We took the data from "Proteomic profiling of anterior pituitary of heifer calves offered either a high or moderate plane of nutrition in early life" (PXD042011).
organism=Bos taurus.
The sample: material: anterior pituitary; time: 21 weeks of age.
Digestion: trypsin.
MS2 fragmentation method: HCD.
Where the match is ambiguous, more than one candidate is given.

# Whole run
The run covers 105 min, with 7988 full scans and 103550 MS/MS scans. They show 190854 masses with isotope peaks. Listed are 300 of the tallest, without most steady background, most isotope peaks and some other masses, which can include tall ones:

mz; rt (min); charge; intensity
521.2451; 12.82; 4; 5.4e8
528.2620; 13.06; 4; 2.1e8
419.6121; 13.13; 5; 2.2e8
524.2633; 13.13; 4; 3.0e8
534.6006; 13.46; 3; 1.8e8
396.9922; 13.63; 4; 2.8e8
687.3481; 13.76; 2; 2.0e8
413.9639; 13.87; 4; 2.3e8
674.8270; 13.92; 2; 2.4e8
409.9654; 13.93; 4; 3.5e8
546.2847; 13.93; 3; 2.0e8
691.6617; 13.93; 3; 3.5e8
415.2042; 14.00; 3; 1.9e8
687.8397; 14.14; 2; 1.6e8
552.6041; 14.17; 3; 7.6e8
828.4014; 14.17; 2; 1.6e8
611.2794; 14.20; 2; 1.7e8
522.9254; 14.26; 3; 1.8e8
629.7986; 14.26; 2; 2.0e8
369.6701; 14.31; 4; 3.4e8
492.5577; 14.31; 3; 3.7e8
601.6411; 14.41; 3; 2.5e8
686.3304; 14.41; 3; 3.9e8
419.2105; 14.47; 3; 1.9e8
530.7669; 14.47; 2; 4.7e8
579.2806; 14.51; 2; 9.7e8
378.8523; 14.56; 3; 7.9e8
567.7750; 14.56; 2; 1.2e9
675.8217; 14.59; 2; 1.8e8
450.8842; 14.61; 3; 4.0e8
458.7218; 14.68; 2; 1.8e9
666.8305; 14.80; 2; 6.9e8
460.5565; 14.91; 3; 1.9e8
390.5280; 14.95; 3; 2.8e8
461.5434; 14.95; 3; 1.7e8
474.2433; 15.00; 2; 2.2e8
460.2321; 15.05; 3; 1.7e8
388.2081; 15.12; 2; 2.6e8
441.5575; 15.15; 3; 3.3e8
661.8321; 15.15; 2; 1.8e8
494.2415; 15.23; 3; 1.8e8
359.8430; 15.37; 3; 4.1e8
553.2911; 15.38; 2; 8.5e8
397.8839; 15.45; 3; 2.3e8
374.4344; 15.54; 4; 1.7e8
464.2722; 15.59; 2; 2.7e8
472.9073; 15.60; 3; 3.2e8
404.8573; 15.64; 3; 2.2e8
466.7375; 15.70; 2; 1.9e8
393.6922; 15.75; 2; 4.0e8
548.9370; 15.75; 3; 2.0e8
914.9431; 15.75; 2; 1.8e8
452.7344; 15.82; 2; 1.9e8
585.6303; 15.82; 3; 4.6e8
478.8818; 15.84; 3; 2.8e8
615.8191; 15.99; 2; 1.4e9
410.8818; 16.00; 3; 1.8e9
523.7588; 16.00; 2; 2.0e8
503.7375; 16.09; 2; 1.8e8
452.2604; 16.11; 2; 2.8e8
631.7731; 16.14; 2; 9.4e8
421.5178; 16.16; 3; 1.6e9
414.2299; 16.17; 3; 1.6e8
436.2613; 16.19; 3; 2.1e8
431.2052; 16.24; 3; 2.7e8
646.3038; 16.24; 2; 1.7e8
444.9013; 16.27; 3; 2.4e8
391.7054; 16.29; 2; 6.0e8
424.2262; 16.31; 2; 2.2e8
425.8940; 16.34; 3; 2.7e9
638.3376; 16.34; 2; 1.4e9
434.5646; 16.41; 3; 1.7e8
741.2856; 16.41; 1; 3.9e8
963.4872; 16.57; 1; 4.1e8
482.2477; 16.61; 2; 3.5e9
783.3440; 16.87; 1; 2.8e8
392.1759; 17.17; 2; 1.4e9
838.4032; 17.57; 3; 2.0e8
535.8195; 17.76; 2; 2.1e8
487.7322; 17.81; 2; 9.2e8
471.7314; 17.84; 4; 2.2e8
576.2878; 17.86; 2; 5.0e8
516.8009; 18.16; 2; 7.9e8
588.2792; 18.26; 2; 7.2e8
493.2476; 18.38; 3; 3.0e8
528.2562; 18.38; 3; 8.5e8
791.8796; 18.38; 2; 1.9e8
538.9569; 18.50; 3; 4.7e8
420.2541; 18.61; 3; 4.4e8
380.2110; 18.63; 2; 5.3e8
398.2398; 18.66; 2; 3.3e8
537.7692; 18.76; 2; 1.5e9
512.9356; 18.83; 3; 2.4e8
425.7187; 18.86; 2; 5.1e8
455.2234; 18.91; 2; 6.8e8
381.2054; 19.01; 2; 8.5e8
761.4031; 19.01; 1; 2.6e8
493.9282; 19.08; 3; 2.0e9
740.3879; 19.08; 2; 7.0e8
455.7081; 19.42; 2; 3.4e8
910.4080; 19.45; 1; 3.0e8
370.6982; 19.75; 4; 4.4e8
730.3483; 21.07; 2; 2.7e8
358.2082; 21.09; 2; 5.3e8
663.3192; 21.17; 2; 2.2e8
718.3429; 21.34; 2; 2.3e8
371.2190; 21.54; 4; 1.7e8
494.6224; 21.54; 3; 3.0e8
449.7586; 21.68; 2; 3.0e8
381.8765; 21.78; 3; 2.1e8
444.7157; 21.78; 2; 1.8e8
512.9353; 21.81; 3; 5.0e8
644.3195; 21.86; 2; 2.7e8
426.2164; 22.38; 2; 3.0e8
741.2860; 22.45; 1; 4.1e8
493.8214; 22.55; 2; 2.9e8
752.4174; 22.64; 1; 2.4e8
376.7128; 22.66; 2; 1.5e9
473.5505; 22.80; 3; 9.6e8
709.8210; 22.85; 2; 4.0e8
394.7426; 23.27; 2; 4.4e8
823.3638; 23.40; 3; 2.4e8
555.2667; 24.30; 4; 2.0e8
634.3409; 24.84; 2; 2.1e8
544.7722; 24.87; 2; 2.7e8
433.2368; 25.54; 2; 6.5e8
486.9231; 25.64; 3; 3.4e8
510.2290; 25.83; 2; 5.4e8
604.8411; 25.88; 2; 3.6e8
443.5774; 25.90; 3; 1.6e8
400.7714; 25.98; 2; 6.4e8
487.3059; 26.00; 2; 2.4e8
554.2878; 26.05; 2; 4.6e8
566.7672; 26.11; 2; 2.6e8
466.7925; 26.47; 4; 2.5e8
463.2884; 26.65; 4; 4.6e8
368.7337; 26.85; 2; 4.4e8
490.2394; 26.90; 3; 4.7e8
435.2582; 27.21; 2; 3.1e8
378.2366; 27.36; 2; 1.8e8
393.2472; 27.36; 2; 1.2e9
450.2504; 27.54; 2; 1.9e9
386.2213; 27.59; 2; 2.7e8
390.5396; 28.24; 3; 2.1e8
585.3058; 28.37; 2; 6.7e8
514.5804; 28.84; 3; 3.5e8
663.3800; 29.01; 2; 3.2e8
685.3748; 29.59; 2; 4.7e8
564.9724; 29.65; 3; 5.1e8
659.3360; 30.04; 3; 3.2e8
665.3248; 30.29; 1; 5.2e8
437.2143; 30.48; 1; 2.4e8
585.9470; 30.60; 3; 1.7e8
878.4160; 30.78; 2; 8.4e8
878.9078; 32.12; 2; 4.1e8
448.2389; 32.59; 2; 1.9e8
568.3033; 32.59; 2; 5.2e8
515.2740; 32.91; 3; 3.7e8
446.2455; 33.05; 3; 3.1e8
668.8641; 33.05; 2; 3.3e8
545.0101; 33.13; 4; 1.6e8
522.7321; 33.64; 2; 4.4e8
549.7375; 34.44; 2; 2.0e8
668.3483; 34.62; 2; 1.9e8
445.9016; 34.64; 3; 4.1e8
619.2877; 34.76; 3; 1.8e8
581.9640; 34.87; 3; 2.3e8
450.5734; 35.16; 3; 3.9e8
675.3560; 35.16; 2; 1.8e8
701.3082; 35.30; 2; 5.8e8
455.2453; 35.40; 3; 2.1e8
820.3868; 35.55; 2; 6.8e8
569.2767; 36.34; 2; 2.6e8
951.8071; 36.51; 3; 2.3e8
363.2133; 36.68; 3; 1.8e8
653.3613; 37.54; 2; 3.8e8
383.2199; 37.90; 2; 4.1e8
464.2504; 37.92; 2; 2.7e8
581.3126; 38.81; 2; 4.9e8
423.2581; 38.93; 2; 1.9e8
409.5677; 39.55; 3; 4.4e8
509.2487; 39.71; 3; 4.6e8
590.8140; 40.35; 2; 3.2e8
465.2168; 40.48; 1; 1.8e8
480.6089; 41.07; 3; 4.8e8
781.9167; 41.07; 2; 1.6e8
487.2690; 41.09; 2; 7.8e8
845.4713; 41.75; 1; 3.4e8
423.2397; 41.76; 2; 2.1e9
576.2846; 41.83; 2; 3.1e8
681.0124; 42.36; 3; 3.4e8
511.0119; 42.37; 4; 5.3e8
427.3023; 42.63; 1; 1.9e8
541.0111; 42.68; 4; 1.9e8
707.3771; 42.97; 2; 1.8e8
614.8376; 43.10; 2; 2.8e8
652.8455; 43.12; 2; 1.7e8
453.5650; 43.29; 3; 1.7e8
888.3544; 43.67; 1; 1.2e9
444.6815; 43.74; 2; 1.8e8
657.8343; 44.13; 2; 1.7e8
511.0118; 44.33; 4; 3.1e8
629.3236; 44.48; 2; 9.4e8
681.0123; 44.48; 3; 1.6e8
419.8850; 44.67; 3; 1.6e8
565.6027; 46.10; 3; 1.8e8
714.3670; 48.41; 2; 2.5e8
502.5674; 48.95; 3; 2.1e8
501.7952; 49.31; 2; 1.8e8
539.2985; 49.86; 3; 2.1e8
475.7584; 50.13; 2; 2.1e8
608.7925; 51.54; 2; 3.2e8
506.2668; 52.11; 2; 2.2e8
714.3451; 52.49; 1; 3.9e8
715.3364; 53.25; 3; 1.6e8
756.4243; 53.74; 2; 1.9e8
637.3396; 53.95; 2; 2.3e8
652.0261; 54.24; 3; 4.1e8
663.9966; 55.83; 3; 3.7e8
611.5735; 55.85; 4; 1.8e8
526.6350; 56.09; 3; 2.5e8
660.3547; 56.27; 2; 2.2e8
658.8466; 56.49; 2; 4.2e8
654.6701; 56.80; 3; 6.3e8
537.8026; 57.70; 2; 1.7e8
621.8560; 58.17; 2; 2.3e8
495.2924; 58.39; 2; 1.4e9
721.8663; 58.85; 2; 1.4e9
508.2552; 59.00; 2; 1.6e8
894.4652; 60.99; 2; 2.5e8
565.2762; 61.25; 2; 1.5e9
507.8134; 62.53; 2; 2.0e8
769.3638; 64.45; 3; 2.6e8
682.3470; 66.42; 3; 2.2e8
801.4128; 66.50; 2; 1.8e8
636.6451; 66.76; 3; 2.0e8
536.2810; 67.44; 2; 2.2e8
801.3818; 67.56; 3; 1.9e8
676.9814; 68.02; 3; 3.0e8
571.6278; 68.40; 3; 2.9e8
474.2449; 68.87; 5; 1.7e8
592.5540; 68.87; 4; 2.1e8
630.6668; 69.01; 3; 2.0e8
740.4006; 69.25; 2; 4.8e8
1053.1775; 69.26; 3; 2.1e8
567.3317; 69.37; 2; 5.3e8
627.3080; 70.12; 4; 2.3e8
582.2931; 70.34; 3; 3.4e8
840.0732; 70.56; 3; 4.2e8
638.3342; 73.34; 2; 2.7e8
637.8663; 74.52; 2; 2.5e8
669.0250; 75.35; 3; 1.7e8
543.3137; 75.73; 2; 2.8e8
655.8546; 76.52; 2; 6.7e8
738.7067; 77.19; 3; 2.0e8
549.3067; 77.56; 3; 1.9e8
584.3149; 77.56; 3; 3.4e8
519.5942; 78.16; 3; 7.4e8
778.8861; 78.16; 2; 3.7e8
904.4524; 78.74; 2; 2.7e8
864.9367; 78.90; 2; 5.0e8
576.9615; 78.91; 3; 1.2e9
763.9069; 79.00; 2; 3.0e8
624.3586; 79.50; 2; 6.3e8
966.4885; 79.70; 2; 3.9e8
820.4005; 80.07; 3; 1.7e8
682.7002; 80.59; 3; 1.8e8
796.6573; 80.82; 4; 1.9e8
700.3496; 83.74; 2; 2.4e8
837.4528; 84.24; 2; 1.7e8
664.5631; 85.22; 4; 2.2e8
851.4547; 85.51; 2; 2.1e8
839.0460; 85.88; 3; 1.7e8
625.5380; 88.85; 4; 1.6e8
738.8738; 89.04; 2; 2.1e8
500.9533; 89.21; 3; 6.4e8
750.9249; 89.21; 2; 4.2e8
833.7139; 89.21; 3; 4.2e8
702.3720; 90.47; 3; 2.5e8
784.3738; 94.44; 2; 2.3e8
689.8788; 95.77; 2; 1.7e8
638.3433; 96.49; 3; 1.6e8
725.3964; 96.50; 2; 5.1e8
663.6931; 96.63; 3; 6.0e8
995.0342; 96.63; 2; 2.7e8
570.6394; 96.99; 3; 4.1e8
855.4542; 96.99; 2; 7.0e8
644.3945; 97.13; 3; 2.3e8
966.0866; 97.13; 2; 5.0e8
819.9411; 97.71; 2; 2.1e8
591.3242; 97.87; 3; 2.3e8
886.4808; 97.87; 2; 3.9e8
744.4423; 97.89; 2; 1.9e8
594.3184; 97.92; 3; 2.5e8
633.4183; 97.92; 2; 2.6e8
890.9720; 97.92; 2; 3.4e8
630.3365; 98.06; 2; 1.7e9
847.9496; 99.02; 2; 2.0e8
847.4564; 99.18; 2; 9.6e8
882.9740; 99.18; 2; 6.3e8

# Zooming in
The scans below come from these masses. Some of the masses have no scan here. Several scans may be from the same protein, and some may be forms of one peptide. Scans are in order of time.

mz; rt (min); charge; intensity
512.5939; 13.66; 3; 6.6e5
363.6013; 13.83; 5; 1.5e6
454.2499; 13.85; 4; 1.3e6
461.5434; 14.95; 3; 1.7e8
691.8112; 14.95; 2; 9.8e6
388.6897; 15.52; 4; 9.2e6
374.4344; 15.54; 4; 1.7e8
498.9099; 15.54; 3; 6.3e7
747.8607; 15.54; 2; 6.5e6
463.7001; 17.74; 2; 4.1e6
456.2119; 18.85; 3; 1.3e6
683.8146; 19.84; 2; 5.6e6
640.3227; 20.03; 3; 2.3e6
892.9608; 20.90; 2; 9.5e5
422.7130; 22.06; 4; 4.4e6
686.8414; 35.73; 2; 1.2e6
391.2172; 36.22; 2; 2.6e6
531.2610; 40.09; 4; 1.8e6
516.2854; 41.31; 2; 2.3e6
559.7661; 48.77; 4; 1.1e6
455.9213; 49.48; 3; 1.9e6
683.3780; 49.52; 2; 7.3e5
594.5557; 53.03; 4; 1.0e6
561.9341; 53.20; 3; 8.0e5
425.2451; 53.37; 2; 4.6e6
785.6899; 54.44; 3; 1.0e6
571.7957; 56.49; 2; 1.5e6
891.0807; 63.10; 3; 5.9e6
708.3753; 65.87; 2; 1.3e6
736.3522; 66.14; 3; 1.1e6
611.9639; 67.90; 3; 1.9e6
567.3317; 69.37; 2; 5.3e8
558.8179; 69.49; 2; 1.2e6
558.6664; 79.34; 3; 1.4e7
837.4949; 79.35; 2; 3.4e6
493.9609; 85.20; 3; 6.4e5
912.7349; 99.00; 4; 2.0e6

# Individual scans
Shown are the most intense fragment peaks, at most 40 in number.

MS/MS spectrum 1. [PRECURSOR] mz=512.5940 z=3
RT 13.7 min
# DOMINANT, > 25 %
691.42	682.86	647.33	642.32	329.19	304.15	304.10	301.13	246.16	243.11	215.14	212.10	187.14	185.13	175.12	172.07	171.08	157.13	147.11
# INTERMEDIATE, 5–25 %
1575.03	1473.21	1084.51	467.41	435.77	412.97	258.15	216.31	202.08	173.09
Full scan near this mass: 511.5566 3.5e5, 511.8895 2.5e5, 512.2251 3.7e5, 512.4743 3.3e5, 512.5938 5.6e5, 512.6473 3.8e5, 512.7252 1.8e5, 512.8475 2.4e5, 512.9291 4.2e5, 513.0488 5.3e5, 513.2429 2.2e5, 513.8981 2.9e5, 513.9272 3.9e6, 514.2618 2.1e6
Fragment ions: y3 (329.19) | y1 (175.12) | y6 (642.32) | y14++ (682.86) | y13++ (647.33) | b2 (172.07) | b3 (243.11)
Best match: NGAAQRPGAAPTDGPR [0.90]
Protein: Ceramide synthase 4 (CERS4, Q5E9R6)

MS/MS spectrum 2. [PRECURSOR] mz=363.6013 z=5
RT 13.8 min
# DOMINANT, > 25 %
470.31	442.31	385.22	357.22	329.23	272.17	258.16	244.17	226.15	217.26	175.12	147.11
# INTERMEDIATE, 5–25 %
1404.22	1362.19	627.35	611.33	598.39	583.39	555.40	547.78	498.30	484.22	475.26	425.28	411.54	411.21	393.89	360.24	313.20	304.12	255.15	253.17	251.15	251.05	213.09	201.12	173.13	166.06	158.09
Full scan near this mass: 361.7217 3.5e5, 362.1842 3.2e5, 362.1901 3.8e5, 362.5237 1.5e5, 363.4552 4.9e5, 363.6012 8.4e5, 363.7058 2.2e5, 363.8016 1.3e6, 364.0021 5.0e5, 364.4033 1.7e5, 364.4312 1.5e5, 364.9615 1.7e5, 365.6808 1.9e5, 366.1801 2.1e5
Fragment ions: y2 (272.17) | b3 (357.22) | b4 (470.31) | y1 (175.12) | a3 (329.23) | a4 (442.31) | b2 (258.16) | y2-NH3 (255.15) | y10+++ isotope (411.54) | y9++ (547.78) | y10+++ (411.21) | internal DRPD (484.22) | internal TV-CO (173.13) | internal TV (201.12) | y1-NH3 (158.09) | internal IH (251.15) | internal PD (213.09) | y5 (611.33) | b5 (583.39)
Best match: RTVIIHDRPDTTHPR [0.99]
Protein: SAFB-like transcription modulator (SLTM, A0A3Q1NB02)

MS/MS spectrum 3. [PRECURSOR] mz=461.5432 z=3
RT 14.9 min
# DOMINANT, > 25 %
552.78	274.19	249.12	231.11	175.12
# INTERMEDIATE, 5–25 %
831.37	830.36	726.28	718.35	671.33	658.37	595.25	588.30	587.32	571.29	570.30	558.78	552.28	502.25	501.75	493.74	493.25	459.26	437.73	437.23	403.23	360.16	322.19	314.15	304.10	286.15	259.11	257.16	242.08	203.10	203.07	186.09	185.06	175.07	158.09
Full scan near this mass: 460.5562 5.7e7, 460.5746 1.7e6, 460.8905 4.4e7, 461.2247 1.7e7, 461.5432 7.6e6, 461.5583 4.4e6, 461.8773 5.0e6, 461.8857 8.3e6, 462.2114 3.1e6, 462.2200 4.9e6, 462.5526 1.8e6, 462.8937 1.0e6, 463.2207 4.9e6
Fragment ions: y1 (175.12) | a2 (175.07) | b2-H2O (185.06) | y2 (322.19) | b2 (203.07) | y1-NH3 (158.09) | y5-CH4SO (671.33) | b3-H2O (242.08)
Best match: DSGPYKM[+15.9949]EHFR [0.90]
Protein: Pro-opiomelanocortin (POMC, P01190)

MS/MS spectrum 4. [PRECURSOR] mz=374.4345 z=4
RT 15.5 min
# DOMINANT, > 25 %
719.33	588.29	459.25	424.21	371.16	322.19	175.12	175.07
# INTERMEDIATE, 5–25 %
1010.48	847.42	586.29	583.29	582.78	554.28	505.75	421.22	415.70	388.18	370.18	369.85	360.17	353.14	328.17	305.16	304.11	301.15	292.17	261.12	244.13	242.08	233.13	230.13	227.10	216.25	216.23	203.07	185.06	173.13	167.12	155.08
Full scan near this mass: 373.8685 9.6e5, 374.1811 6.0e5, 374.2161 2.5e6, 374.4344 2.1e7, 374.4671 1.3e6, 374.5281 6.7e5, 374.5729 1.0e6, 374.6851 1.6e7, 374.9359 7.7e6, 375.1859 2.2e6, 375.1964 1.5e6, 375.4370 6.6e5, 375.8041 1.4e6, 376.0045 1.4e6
Fragment ions: y5 (719.33) | y2 (322.19) | y4 (588.29) | y3 (459.25) | b4-NH3 (371.16) | y1 (175.12) | internal DS-CO (175.07) | y6++ (424.21) | prec-NH3++++ (370.18) | internal PY-CO (233.13) | internal DS-H2O (185.06) | b4 (388.18) | y6 (847.42) | internal GP (155.08) | y7++ (505.75) | internal YK (292.17) | y9++ (582.78) | y9++ isotope (583.29) | y8+++ (369.85) | y3++ (230.13) | b2-NH3 (227.10) | internal DS (203.07) | y8++ (554.28) | y7 (1010.48) | y5++ (360.17) | y6-NH3++ (415.70) | b2 (244.13) | y2-NH3 (305.16) | internal PY (261.12)
Best match: KDSGPYKMEHFR [0.99]
Protein: Pro-opiomelanocortin (POMC, P01190)

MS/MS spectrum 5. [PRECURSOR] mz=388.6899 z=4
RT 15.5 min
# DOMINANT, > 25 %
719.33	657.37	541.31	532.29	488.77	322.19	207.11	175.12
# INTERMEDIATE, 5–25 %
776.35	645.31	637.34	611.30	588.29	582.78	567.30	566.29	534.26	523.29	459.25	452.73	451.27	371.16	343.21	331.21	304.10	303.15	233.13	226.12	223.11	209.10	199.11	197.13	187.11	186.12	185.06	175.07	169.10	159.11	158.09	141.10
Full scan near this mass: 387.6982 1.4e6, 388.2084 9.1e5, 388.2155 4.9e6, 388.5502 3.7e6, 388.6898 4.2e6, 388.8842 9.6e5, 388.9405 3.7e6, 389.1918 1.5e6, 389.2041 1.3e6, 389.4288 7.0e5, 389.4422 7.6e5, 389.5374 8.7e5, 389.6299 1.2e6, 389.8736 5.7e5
Compared with scan 4, the neutral mass is about 57.02 Da heavier. The peaks in common include scan 4's y1, y2, y3, y4 and y5. Moved by the same mass, divided by the ion's charge: that scan's y6++ to 452.73, y7++ to 534.26, y8++ to 582.78, y9++ to 611.30.
Fragment ions: y1 (175.12) | y2 (322.19) | y5 (719.33) | y3 (459.25) | b4-NH3 (371.16) | y4 (588.29) | y6++ (452.73) | y1-NH3 (158.09) | y8++ (582.78) | y9++ (611.30) | b2-H2O (226.12) | y7++ (534.26)
Best match: KDSGPYK[+57.0215]MEHFR [0.55]; or KDSGPYKM[+57.0215]EHFR [0.10]
The doubt is over which residue is modified.
Protein: Pro-opiomelanocortin (POMC, P01190), if the peptide is right

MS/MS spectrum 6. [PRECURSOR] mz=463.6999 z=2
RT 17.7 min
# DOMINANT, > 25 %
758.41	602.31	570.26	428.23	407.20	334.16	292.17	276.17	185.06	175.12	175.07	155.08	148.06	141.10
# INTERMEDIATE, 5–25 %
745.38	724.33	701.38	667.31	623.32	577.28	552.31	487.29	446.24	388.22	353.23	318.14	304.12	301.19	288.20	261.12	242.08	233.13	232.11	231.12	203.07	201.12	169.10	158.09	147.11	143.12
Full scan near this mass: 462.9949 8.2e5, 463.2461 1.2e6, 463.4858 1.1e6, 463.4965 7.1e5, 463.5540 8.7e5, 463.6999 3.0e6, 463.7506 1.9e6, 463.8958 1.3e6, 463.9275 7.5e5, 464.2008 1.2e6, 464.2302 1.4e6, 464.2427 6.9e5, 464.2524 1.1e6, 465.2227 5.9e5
Fragment ions: b2-H2O (185.06) | a2 (175.07) | y5++ (334.16) | y1 (148.06) | y4 (570.26) | y3 (407.20) | y5 (667.31) | b2 (203.07) | y6 (724.33) | b3-H2O (242.08) | internal GPYK (446.24) | internal GPY (318.14)
Best match: DSGPYKME [0.99]
Protein: Pro-opiomelanocortin (POMC, P01190)

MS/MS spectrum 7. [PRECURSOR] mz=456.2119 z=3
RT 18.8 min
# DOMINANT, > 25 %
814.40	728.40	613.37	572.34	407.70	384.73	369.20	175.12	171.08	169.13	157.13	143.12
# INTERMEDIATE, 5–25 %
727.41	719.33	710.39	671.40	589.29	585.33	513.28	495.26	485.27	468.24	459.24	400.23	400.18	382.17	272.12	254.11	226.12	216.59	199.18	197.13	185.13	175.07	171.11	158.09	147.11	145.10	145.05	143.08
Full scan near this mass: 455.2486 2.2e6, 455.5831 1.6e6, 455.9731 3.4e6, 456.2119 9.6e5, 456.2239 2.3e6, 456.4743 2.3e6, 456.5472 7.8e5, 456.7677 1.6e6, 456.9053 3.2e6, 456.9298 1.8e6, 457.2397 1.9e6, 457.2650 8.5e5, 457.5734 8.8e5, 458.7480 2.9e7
Against scan 4, this peptide measures about 128.10 Da lighter. Recurring here: scan 4's y1, y3 and y5.
Fragment ions: y1 (175.12) | y1-NH3 (158.09) | a2 (175.07) | y5 (719.33) | y3 (459.24)
Best match: DSGPYKMEHFR [0.90]
Protein: Pro-opiomelanocortin (POMC, P01190)

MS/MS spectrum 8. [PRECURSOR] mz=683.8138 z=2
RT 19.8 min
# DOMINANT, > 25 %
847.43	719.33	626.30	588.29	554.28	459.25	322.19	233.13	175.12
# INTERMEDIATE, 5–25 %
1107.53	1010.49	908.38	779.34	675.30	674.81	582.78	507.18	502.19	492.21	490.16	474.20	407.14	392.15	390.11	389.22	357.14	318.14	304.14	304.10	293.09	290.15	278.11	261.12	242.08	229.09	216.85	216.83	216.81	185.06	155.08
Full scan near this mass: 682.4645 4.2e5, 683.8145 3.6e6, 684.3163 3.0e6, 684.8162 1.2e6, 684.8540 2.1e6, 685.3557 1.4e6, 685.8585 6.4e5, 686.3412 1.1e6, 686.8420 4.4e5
The same neutral mass as scan 7, at another charge. Shared peaks include that scan's y1, y3 and y5.
Fragment ions: y5 (719.33) | y1 (175.12) | y3 (459.25) | y6 (847.43) | y10++ (626.30) | y4 (588.29) | internal PY-CO (233.13) | y2 (322.19) | y8++ (554.28) | y7 (1010.49) | y9++ (582.78) | prec-NH3++ (675.30) | b3-H2O (242.08) | internal GP (155.08) | b2-H2O (185.06) | y8 (1107.53) | internal PYK (389.22) | prec-H2O++ (674.81) | b4 (357.14) | b8 (908.38) | internal PY (261.12) | internal GPY (318.14) | b7 (779.34) | b5-H2O (502.19)
Best match: DSGPYKMEHFR [0.99]
Protein: Pro-opiomelanocortin (POMC, P01190)

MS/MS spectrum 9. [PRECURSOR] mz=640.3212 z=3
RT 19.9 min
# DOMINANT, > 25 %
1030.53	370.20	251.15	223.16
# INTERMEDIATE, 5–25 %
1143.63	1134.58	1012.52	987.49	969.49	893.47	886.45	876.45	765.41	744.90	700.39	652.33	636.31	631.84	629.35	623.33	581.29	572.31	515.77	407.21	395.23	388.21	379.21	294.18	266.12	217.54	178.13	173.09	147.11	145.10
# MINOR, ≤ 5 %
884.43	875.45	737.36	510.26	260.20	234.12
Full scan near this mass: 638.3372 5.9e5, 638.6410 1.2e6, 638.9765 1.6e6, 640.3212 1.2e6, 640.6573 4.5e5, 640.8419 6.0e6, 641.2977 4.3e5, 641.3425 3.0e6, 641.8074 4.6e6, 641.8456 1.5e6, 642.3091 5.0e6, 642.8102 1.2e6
Fragment ions: y1 (147.11) | a2 (145.10) | b2 (173.09) | y13++ (744.90) | y2 (260.20) | b9-H2O++ (510.26)
Best match: TAEEPPQRQPPEPSDLK [0.90]
Protein: 17S U2 SnRNP complex component HTATSF1 (HTATSF1, A0A3Q1ML81)

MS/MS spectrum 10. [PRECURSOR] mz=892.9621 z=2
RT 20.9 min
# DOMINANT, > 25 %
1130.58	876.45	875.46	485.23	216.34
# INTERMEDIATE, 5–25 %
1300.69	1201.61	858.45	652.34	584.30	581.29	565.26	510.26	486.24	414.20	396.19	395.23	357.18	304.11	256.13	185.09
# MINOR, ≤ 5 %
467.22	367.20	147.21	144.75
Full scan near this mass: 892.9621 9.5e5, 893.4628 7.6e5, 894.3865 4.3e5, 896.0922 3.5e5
Fragment ions: b6 (485.23) | y9 (875.46) | y12 (1130.58) | y13 (1201.61) | b5-H2O (396.19) | b5 (414.20) | b3 (256.13) | b7 (584.30) | b4 (357.18) | b2 (185.09) | y14 (1300.69) | y9-NH3 (858.45) | b6-H2O (467.22)
Best match: [+42.0106]-AAATGAVAPSAASGQAEGKK [0.90]
Protein: SAFB-like transcription modulator (SLTM, A0A3Q1NB02)

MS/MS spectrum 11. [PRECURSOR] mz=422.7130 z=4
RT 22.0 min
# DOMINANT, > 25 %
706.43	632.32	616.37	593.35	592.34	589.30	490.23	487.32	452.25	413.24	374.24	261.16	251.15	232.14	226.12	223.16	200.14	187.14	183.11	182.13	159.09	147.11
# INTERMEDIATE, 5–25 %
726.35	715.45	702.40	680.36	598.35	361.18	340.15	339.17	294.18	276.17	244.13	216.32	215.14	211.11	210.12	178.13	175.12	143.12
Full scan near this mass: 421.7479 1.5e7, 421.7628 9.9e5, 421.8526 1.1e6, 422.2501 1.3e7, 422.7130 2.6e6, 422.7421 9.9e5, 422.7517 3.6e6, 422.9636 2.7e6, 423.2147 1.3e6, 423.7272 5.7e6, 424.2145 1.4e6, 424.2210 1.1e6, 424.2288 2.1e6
Fragment ions: y4 (490.23) | y5 (589.30) | Imm-W (159.09) | y2 (232.14) | y1 (175.12) | y6 (726.35) | y3 (361.18)
Best match: RKAESGWFHVEEGR [0.90]
Protein: 17S U2 SnRNP complex component HTATSF1 (HTATSF1, A0A3Q1ML81)

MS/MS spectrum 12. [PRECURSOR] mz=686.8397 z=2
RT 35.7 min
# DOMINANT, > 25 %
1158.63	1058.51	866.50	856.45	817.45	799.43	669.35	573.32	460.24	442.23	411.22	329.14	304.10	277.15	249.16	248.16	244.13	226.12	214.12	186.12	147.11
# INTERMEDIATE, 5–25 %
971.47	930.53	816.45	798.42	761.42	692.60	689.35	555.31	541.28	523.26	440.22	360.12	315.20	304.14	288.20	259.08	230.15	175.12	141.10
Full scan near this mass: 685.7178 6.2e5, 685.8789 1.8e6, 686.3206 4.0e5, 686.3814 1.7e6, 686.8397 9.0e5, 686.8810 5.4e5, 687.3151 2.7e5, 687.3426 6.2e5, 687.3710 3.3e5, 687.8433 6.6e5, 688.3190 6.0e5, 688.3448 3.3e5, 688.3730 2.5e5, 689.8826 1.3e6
Fragment ions: y7 (799.43) | y8 (856.45) | b3-H2O (226.12) | y10 (1058.51) | b3 (244.13) | y1 (175.12) | y9 (971.47)
Best match: GSVASDGPVEDLAR [0.90]
Protein: Zinc finger CCCH-type containing, antiviral 1 (ZC3HAV1, E1BCF8)
Apparently also in the isolation window: NVDILKDPETVK (2+, m/z 685.88): y1 (147.11) | b2 (214.12) | b3 (329.14) | b4 (442.23) | b5 (555.31) | y5 (573.32) | y7 (816.45)

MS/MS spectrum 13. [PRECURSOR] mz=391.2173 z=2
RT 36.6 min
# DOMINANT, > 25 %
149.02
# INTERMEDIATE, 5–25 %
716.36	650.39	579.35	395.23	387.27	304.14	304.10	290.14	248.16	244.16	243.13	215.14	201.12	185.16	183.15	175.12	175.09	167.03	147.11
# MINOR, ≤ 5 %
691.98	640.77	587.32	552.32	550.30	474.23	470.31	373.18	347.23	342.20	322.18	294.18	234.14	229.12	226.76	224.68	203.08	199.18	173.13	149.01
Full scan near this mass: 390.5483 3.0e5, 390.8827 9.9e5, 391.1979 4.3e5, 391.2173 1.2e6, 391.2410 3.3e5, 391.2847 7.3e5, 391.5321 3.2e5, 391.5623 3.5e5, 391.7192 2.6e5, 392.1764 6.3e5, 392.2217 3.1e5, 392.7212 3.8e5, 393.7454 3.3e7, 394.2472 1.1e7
Fragment ions: y1 (147.11) | y6 (650.39) | a2 (175.09) | y5 (579.35) | y2 (248.16) | y3 (395.23) | b2 (203.08)
Best match: MAALFTK [0.99]
Protein: Small G protein signaling modulator 2 (SGSM2, A0AAA9S980)

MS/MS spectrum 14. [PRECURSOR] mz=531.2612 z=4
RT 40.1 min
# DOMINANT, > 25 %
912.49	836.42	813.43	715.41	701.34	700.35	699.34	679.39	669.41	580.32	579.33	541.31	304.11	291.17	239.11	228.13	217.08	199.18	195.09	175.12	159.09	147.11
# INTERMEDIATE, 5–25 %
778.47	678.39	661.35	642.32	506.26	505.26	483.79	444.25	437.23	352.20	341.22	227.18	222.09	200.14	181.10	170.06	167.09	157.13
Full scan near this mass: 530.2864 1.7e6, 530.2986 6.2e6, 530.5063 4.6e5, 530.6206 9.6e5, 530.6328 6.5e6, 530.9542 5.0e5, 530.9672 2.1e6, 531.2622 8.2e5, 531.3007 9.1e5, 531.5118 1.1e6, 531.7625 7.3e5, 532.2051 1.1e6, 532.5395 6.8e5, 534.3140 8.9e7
Fragment ions: y5 (541.31) | Imm-W (159.09) | y6 (669.41) | y1 (175.12) | y9++ (483.79) | b3 (437.23) | y4 (444.25)
Best match: WLHC[+57.0215]MTDDPPTVKPPTAR [0.90]
Protein: NADH dehydrogenase [ubiquinone] 1 alpha subcomplex subunit 12 (NDUFA12, O97725)

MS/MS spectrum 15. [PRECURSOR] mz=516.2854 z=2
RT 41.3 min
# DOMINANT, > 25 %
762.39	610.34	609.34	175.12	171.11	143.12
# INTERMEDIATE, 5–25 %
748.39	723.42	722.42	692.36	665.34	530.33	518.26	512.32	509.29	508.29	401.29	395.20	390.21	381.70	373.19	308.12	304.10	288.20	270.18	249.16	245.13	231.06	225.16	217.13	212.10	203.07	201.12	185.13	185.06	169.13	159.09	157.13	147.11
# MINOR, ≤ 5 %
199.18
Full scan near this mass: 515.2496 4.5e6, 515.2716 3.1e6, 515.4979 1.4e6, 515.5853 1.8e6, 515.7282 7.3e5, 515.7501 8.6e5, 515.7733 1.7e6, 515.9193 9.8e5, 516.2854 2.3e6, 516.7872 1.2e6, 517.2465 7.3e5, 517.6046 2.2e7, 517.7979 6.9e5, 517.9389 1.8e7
Fragment ions: y7 (762.39) | a2 (143.12) | b2 (171.11) | y1 (175.12) | internal PF-CO (217.13) | y5 (518.26) | y7++ (381.70) | y6 (665.34) | y4 (390.21) | internal PFQ (373.19) | internal PF (245.13) | b3 (270.18)
Best match: GIVPFQAGSR [0.99]
Protein: Zinc finger CCCH-type containing, antiviral 1 (ZC3HAV1, E1BCF8)
Apparently also in the isolation window: SGYITIGYR (2+, m/z 515.27): b3 (308.12) | y3 (395.20) | y4 (508.29) | y5 (609.34) | b7 (692.36) | y6 (722.42)

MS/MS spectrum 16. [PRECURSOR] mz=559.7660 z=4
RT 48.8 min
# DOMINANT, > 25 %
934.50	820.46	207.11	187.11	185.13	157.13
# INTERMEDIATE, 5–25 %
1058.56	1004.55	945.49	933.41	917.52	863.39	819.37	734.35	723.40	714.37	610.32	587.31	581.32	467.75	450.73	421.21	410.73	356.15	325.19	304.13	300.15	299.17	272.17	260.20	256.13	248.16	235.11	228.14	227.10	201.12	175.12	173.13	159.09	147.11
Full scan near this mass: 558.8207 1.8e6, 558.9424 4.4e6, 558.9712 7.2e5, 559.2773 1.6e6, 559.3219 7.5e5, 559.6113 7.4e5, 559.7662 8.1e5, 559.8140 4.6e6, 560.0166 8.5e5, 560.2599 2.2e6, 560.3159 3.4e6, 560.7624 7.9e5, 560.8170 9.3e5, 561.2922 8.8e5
Fragment ions: b2 (187.11) | Imm-W (159.09) | y5 (581.32) | b7 (863.39) | b6 (734.35) | y1 (175.12) | b13-H2O++ (819.37)
Best match: VSREDFEWVYTDQPHATR [0.90]
Protein: Sphingolipid delta(4)-desaturase DES1 (DEGS1, Q3ZBY7)

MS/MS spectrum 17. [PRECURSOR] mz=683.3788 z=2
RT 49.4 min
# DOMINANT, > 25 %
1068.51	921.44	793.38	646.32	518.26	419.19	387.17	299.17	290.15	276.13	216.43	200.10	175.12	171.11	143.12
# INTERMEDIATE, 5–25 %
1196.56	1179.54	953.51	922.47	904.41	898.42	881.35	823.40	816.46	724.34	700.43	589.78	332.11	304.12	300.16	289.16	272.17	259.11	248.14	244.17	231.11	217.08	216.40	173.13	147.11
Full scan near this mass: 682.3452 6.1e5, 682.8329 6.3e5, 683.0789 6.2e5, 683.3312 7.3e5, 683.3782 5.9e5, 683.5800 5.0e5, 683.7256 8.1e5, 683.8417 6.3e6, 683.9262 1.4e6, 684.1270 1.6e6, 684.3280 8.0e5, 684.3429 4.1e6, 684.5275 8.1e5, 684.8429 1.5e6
Fragment ions: y1 (175.12) | y3-NH3 (387.17) | y2 (289.16) | y7 (816.46) | y8 (953.51) | b3 (300.16)
Best match: EGIIHSLIVDNR [0.90]
Protein: Fas apoptotic inhibitory molecule 1 (FAIM, Q0IIF6)

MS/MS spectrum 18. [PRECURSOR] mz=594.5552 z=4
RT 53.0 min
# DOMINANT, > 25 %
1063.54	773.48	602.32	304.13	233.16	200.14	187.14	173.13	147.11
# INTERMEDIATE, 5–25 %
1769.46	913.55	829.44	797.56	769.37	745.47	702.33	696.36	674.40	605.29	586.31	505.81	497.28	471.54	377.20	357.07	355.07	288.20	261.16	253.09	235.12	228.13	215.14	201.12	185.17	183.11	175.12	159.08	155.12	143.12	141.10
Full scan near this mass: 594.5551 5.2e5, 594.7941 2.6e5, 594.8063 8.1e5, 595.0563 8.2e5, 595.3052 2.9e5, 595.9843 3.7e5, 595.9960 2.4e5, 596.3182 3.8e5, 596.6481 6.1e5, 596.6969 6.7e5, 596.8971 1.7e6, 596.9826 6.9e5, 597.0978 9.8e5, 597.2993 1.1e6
Fragment ions: a2 (200.14) | y5 (602.32) | y1 (147.11) | y9 (1063.54) | b2 (228.13) | y10-NH3++ (605.29) | y7 (829.44) | b13-H2O++ (696.36) | y3 (377.20)
Best match: NLDAVHDITVAYPHNIPQTEK [0.90]
Protein: Lysocardiolipin acyltransferase 1 (LCLAT1, A0AAA9T5S7)

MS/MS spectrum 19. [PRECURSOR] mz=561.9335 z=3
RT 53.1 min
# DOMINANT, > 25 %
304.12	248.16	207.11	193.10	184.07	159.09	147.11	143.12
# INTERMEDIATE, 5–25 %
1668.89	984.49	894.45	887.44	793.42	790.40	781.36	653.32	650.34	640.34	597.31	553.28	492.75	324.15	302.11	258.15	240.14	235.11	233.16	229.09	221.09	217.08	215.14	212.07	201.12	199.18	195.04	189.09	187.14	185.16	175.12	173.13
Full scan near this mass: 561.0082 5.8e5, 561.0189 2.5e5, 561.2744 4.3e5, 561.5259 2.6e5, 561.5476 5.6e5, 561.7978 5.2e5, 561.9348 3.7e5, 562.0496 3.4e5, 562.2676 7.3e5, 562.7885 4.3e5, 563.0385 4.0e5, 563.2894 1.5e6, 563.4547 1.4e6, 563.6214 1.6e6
Fragment ions: Imm-W (159.09) | y1 (147.11) | y2 (248.16) | b2-NH3 (212.07) | b2 (229.09) | y7 (781.36) | y10++ (597.31) | y8 (894.45)
Best match: NNFDWLLHGSHDTK [0.90]
Protein: Zinc finger CCCH-type containing, antiviral 1 (ZC3HAV1, E1BCF8)

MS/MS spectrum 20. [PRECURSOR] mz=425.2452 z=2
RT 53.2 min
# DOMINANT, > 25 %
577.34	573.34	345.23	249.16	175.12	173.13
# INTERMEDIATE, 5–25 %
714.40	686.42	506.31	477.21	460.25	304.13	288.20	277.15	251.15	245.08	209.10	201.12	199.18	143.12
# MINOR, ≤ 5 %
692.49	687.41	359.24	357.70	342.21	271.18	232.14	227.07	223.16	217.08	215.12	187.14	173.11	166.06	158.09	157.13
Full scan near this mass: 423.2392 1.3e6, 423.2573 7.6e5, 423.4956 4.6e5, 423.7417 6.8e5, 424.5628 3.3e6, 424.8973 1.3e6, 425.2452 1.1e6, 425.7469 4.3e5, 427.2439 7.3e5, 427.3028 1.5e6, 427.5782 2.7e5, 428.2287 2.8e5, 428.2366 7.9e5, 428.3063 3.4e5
Fragment ions: a2 (249.16) | y5 (573.34) | y3 (345.23) | y1 (175.12) | y4 (460.25) | y6 (686.42) | b2 (277.15) | y1-NH3 (158.09) | y2-NH3 (215.12) | y2 (232.14)
Best match: YLLDIGR [0.80]; or YLIDLGR [0.20]
The sequence fits with Ile and with Leu.
Protein: Complement factor B (CFB, P81187) (or a close relative)

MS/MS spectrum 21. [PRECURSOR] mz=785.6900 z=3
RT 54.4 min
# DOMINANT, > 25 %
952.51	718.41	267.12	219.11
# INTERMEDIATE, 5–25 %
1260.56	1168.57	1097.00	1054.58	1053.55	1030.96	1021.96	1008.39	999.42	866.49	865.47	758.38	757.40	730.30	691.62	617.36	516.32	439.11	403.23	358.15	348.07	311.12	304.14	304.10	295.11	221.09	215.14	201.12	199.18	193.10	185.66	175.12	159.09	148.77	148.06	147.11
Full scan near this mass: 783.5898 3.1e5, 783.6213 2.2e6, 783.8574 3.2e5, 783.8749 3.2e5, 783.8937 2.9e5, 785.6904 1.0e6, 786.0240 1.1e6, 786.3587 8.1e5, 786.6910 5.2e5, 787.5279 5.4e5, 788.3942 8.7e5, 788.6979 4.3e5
Fragment ions: a2 (267.12) | y6 (718.41) | y8 (952.51) | y7 (865.47) | b2 (295.11) | y5 (617.36) | y17++ (1030.96) | y1 (175.12) | y3 (403.23) | y4 (516.32) | y9 (1053.55) | y10 (1168.57) | internal TL (215.14) | y17-H2O++ (1021.96)
Best match: YMYDNRESQDTSFTTLVER [0.99]
Protein: Glutamine--fructose-6-phosphate aminotransferase [isomerizing] 1 (GFPT1, A0AAA9STY1)

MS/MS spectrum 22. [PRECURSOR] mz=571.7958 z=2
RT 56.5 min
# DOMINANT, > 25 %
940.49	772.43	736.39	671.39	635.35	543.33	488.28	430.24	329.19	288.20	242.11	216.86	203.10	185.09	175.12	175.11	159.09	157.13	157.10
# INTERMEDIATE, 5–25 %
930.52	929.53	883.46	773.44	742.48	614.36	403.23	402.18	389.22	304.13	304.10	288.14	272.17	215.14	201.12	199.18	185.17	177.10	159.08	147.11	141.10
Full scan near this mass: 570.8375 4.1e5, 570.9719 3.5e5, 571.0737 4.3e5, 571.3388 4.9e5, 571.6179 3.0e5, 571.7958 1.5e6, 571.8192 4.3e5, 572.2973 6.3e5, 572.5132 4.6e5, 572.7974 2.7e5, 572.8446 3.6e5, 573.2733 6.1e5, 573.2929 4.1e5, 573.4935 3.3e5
Fragment ions: y8 (940.49) | y6 (736.39) | y1 (175.12) | y5 (635.35) | b2 (203.10) | a2 (175.11) | y4 (488.28) | b3-H2O (242.11) | b2-H2O (185.09) | y7 (883.46) | y3 (389.22)
Best match: TTGFTFVVDR [0.99]
Protein: Lysocardiolipin acyltransferase 1 (LCLAT1, A0AAA9T5S7)
Apparently also in the isolation window: ALWTGALTPGR (2+, m/z 571.82): y3 (329.19) | y4 (430.24) | y5 (543.33) | y6 (614.36) | y7 (671.39)

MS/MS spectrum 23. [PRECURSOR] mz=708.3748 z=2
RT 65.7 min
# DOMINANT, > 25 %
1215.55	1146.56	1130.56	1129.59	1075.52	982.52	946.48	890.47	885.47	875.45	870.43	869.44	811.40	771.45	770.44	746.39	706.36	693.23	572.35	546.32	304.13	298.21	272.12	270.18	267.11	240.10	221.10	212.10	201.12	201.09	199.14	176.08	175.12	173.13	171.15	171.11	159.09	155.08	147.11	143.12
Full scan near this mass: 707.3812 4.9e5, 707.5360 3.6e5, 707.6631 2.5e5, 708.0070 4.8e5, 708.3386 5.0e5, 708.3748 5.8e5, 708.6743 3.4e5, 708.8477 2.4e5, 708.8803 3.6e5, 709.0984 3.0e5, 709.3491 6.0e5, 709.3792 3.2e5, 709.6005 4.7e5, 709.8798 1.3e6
Fragment ions: b2 (171.11) | y11 (1146.56) | y1 (147.11) | a2 (143.12) | b3 (270.18) | y9 (946.48) | y10 (1075.52) | internal AEA (272.12) | y8 (875.45) | y5 (546.32) | b9 (870.43) | y7 (746.39)
Best match: GLVAEAEAEAAEKK [0.99]
Protein: Pro-opiomelanocortin (POMC, P01190)

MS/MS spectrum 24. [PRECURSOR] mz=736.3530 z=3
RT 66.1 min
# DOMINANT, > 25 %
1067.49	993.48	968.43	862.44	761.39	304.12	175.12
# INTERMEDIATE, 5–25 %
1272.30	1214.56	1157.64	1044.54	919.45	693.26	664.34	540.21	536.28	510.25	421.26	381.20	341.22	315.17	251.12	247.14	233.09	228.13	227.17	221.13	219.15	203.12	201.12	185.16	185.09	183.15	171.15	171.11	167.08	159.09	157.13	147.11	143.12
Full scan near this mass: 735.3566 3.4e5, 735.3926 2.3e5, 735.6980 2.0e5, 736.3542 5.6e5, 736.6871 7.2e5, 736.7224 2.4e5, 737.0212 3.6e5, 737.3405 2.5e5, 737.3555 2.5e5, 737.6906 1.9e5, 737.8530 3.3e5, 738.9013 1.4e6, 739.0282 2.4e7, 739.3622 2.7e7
Fragment ions: y6 (761.39) | b9 (968.43) | y1 (175.12) | y8 (993.48) | y7 (862.44) | b10 (1067.49) | b11 (1214.56) | y6++ (381.20) | y3 (421.26) | a2 (185.16) | internal VF-CO (219.15) | y5 (664.34) | y4 (536.28) | internal IS (201.12) | internal VF (247.14) | internal MT (233.09)
Best match: VISEHGESEVFMTPQDFVR [0.99]
Protein: Calcium uptake protein 1, mitochondrial (MICU1, Q0IIL1)

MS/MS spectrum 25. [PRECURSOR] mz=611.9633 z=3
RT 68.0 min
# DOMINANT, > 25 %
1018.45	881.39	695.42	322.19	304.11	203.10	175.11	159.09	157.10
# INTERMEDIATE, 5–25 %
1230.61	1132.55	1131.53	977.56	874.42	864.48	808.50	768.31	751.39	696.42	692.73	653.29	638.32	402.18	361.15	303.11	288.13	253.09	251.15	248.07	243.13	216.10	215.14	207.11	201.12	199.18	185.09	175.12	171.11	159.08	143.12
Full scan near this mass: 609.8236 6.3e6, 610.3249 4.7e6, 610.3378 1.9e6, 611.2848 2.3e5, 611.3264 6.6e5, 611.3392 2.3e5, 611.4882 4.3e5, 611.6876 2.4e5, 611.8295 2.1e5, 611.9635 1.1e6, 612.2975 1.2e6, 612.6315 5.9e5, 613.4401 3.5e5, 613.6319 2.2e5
Fragment ions: y2 (322.19) | a2 (175.11) | y7 (881.39) | Imm-W (159.09) | b2 (203.10) | y8 (1018.45) | y6 (768.31) | y9 (1131.53) | y5 (653.29) | internal LH (251.15) | internal TW (288.13) | internal TN (216.10) | y10 (1230.61) | b2-H2O (185.09) | y1 (175.12) | internal NTW (402.18)
Best match: TTNTWVLHLDSEDFR [0.99]
Protein: Fas apoptotic inhibitory molecule 1 (FAIM, Q0IIF6)
Apparently also in the isolation window: SC[+57.0215]LLLQFTDK (2+, m/z 612.82): b2 (248.07) | b3 (361.15) | y6 (751.39) | y7 (864.48) | y8 (977.56)

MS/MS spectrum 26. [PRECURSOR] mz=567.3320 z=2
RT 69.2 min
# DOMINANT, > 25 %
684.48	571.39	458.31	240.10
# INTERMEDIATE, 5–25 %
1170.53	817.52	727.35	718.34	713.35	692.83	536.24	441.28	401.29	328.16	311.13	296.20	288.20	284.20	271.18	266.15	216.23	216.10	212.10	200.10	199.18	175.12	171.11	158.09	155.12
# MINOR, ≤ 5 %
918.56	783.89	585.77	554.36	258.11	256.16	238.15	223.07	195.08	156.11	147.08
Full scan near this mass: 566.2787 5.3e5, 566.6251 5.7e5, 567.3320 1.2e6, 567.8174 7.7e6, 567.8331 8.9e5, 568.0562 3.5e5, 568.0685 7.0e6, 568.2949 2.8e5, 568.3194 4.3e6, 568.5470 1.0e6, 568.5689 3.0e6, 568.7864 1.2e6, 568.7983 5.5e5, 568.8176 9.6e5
Fragment ions: b2 (216.10) | y7 (817.52) | y8 (918.56)
Best match: SQTPLVTLFK [0.60]
Protein: Pro-opiomelanocortin (POMC, P01190), if the peptide is right

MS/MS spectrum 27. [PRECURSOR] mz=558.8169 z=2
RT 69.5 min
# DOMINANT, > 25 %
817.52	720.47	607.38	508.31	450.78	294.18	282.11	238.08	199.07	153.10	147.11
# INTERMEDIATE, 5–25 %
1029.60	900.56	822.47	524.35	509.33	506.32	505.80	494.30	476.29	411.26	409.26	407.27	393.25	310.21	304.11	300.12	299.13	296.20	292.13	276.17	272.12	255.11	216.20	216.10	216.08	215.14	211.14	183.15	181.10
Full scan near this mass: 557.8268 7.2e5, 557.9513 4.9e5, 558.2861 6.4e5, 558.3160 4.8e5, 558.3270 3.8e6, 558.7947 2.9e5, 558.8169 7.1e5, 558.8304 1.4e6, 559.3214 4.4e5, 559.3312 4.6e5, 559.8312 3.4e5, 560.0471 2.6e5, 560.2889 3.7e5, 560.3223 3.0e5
Fragment ions: y7 (817.52) | y2 (294.18) | y5 (607.38) | y1 (147.11) | y4 (508.31) | b3-H2O (282.11) | y6 (720.47) | y8-H2O++ (450.78) | b2 (199.07) | y7++ (409.26) | y3 (407.27) | internal PL (211.14) | internal PL-CO (183.15) | y9 (1029.60) | y2-H2O (276.17) | internal PLVTL (524.35) | b3 (300.12) | internal TPLV (411.26) | a3 (272.12) | internal PLV (310.21) | y8-H2O (900.56) | internal TL (215.14)
Best match: SQ[-17.0265]TPLVTLFK [0.70]
Protein: Pro-opiomelanocortin (POMC, P01190), if the peptide is right

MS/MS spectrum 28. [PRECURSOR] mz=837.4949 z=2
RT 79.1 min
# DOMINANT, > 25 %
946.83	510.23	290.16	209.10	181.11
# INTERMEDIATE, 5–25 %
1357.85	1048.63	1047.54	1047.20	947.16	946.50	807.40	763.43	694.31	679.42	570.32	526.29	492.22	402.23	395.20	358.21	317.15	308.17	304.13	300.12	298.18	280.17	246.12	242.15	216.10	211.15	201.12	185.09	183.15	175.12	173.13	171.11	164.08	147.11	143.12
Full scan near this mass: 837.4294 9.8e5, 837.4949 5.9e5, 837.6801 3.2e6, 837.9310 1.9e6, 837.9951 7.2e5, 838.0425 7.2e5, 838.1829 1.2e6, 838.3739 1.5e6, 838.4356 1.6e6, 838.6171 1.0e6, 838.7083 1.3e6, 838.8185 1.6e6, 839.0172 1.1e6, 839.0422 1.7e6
Fragment ions: none
Best match: unassigned

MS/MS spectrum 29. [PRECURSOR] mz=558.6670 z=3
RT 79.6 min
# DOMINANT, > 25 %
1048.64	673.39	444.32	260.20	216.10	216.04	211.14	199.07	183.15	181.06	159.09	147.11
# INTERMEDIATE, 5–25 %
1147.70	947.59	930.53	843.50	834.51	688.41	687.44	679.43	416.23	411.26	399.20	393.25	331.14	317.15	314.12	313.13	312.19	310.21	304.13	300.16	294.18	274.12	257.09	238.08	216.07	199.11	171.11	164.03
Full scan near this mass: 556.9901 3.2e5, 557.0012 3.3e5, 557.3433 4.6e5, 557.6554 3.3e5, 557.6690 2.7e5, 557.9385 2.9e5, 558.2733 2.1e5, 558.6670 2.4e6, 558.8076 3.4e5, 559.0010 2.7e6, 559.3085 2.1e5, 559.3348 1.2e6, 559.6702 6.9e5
Fragment ions: b2 (216.10) | y1 (147.11) | y9 (1048.64) | b2-NH3 (199.07) | y4 (444.32) | y2 (260.20) | b3 (317.15) | y7 (834.51) | internal TPL (312.19) | y12++ (679.43) | internal PLV (310.21) | internal TPLV (411.26) | y10 (1147.70) | y6 (687.44) | y8 (947.59) | internal TPL-H2O (294.18) | internal N[+0.9840]AI (300.16)
Best match: SQTPLVTLFKN[+0.9840]AIIK [0.98]
Protein: Pro-opiomelanocortin (POMC, P01190)

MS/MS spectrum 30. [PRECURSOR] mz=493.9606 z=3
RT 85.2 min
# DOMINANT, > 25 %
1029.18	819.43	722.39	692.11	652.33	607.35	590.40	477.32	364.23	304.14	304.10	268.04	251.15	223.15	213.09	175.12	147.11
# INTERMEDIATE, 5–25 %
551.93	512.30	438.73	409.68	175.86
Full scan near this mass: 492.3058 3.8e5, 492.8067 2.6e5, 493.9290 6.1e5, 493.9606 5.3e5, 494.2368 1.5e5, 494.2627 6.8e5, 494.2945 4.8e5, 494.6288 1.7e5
Fragment ions: b2 (251.15) | y5 (607.35) | b5 (590.40) | y7 (819.43) | y6 (722.39) | a2 (223.15) | y1 (175.12) | b4 (477.32) | b3 (364.23)
Best match: HLLLLAPDLTFAR [0.99]
Protein: Engulfment and cell motility protein 3 (ELMO3, A6QR40)

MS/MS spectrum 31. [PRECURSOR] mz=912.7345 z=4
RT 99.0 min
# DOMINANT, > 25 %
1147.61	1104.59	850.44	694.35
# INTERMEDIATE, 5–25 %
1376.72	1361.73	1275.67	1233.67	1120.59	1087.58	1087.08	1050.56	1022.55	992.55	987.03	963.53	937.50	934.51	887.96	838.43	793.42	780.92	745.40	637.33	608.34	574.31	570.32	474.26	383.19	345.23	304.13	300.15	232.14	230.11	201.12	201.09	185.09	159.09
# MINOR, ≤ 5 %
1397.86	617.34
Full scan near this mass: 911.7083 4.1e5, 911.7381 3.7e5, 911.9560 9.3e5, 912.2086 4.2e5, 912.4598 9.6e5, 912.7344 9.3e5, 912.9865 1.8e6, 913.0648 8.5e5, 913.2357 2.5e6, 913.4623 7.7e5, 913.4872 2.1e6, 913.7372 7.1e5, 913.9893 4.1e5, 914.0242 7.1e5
Fragment ions: y11 (1147.61) | y8 (850.44) | y6 (694.35) | b16++ (937.50) | b14++ (838.43) | b15++ (887.96) | y11++ (574.31) | b19++ isotope (1087.58) | b9 (1120.59) | b17++ (987.03) | b8 (934.51) | y13 (1376.72) | internal AE (201.09) | b10 (1233.67) | y10 (1050.56) | internal TQ (230.11) | b19++ (1087.08) | b18++ (1022.55) | y7 (793.42) | y9 (963.53) | b11 (1361.73) | y12 (1275.67) | internal DLA (300.15) | internal VT (201.12) | b12++ (745.40) | y5 (637.33) | y3 (345.23) | b13++ (780.92) | Imm-W (159.09) | y4 (474.26) | y2 (232.14) | internal PS (185.09) | b10++ (617.34)
Best match: LIHDRDLAWLQQADVVVAEVTQPSLGVGYELGR [0.99]
Protein: 2'-deoxynucleoside 5'-phosphate N-hydrolase 1 (DNPH1, E1BM28)

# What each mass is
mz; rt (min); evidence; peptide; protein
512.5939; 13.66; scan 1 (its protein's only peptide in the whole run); NGAAQRPGAAPTDGPR; CERS4 (rests on one peptide)
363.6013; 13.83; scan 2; RTVIIHDRPDTTHPR; SLTM
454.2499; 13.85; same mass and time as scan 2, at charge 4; RTVIIHDRPDTTHPR; SLTM
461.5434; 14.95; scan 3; DSGPYKM[+15.9949]EHFR; POMC
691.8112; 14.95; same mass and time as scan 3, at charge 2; DSGPYKM[+15.9949]EHFR; POMC
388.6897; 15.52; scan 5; KDSGPYK[+57.0215]MEHFR (uncertain); POMC, if the peptide is right
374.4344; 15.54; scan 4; KDSGPYKMEHFR; POMC
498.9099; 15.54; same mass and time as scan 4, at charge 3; KDSGPYKMEHFR; POMC
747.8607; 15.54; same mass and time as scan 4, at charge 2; KDSGPYKMEHFR; POMC
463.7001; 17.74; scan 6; DSGPYKME; POMC
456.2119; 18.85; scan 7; DSGPYKMEHFR; POMC
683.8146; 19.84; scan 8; DSGPYKMEHFR; POMC
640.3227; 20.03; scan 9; TAEEPPQRQPPEPSDLK; HTATSF1
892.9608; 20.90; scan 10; [+42.0106]-AAATGAVAPSAASGQAEGKK; SLTM
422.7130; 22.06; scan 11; RKAESGWFHVEEGR; HTATSF1
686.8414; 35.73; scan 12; GSVASDGPVEDLAR; ZC3HAV1
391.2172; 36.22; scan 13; MAALFTK; SGSM2
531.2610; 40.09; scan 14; WLHC[+57.0215]MTDDPPTVKPPTAR; NDUFA12
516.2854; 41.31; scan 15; GIVPFQAGSR; ZC3HAV1
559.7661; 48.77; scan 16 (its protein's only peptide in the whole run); VSREDFEWVYTDQPHATR; DEGS1 (rests on one peptide)
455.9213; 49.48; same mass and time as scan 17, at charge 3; EGIIHSLIVDNR; FAIM
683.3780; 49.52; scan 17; EGIIHSLIVDNR; FAIM
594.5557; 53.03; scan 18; NLDAVHDITVAYPHNIPQTEK; LCLAT1
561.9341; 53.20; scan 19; NNFDWLLHGSHDTK; ZC3HAV1
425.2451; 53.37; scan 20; YLLDIGR (I or L uncertain); CFB (or a close relative)
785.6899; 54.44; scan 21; YMYDNRESQDTSFTTLVER; GFPT1
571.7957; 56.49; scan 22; TTGFTFVVDR; LCLAT1
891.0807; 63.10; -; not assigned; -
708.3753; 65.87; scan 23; GLVAEAEAEAAEKK; POMC
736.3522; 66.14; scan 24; VISEHGESEVFMTPQDFVR; MICU1
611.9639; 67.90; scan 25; TTNTWVLHLDSEDFR; FAIM
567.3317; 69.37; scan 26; SQTPLVTLFK (uncertain); POMC, if the peptide is right
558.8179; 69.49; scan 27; SQ[-17.0265]TPLVTLFK (uncertain); POMC, if the peptide is right
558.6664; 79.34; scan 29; SQTPLVTLFKN[+0.9840]AIIK; POMC
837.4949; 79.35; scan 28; not assigned; -
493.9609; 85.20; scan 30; HLLLLAPDLTFAR; ELMO3
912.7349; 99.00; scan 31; LIHDRDLAWLQQADVVVAEVTQPSLGVGYELGR; DNPH1

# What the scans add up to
- Scans 2 and 10: 2 peptides of SAFB-like transcription modulator (SLTM, A0A3Q1NB02). These scans cover residues 2-21 and 851-865 of its 1031 residues.
- Scans 3, 4, 6, 7, 8, 23 and 29: 5 peptides of Pro-opiomelanocortin (POMC, P01190). These scans cover residues 201-225 and 244-258 of its 265 residues. Scans 5, 26 and 27 may belong here too.
- Scans 9 and 11: 2 peptides of 17S U2 SnRNP complex component HTATSF1 (HTATSF1, A0A3Q1ML81). These scans cover residues 96-112 and 118-131 of its 773 residues.
- Scans 12, 15 and 19: 3 peptides of Zinc finger CCCH-type containing, antiviral 1 (ZC3HAV1, E1BCF8). These scans cover residues 280-293, 638-647 and 790-803 of its 896 residues.
- Scans 17 and 25: 2 peptides of Fas apoptotic inhibitory molecule 1 (FAIM, Q0IIF6). These scans cover residues 118-132 and 183-194 of its 201 residues.
- Scans 18 and 22: 2 peptides of Lysocardiolipin acyltransferase 1 (LCLAT1, A0AAA9T5S7). These scans cover residues 215-224 and 230-250 of its 394 residues.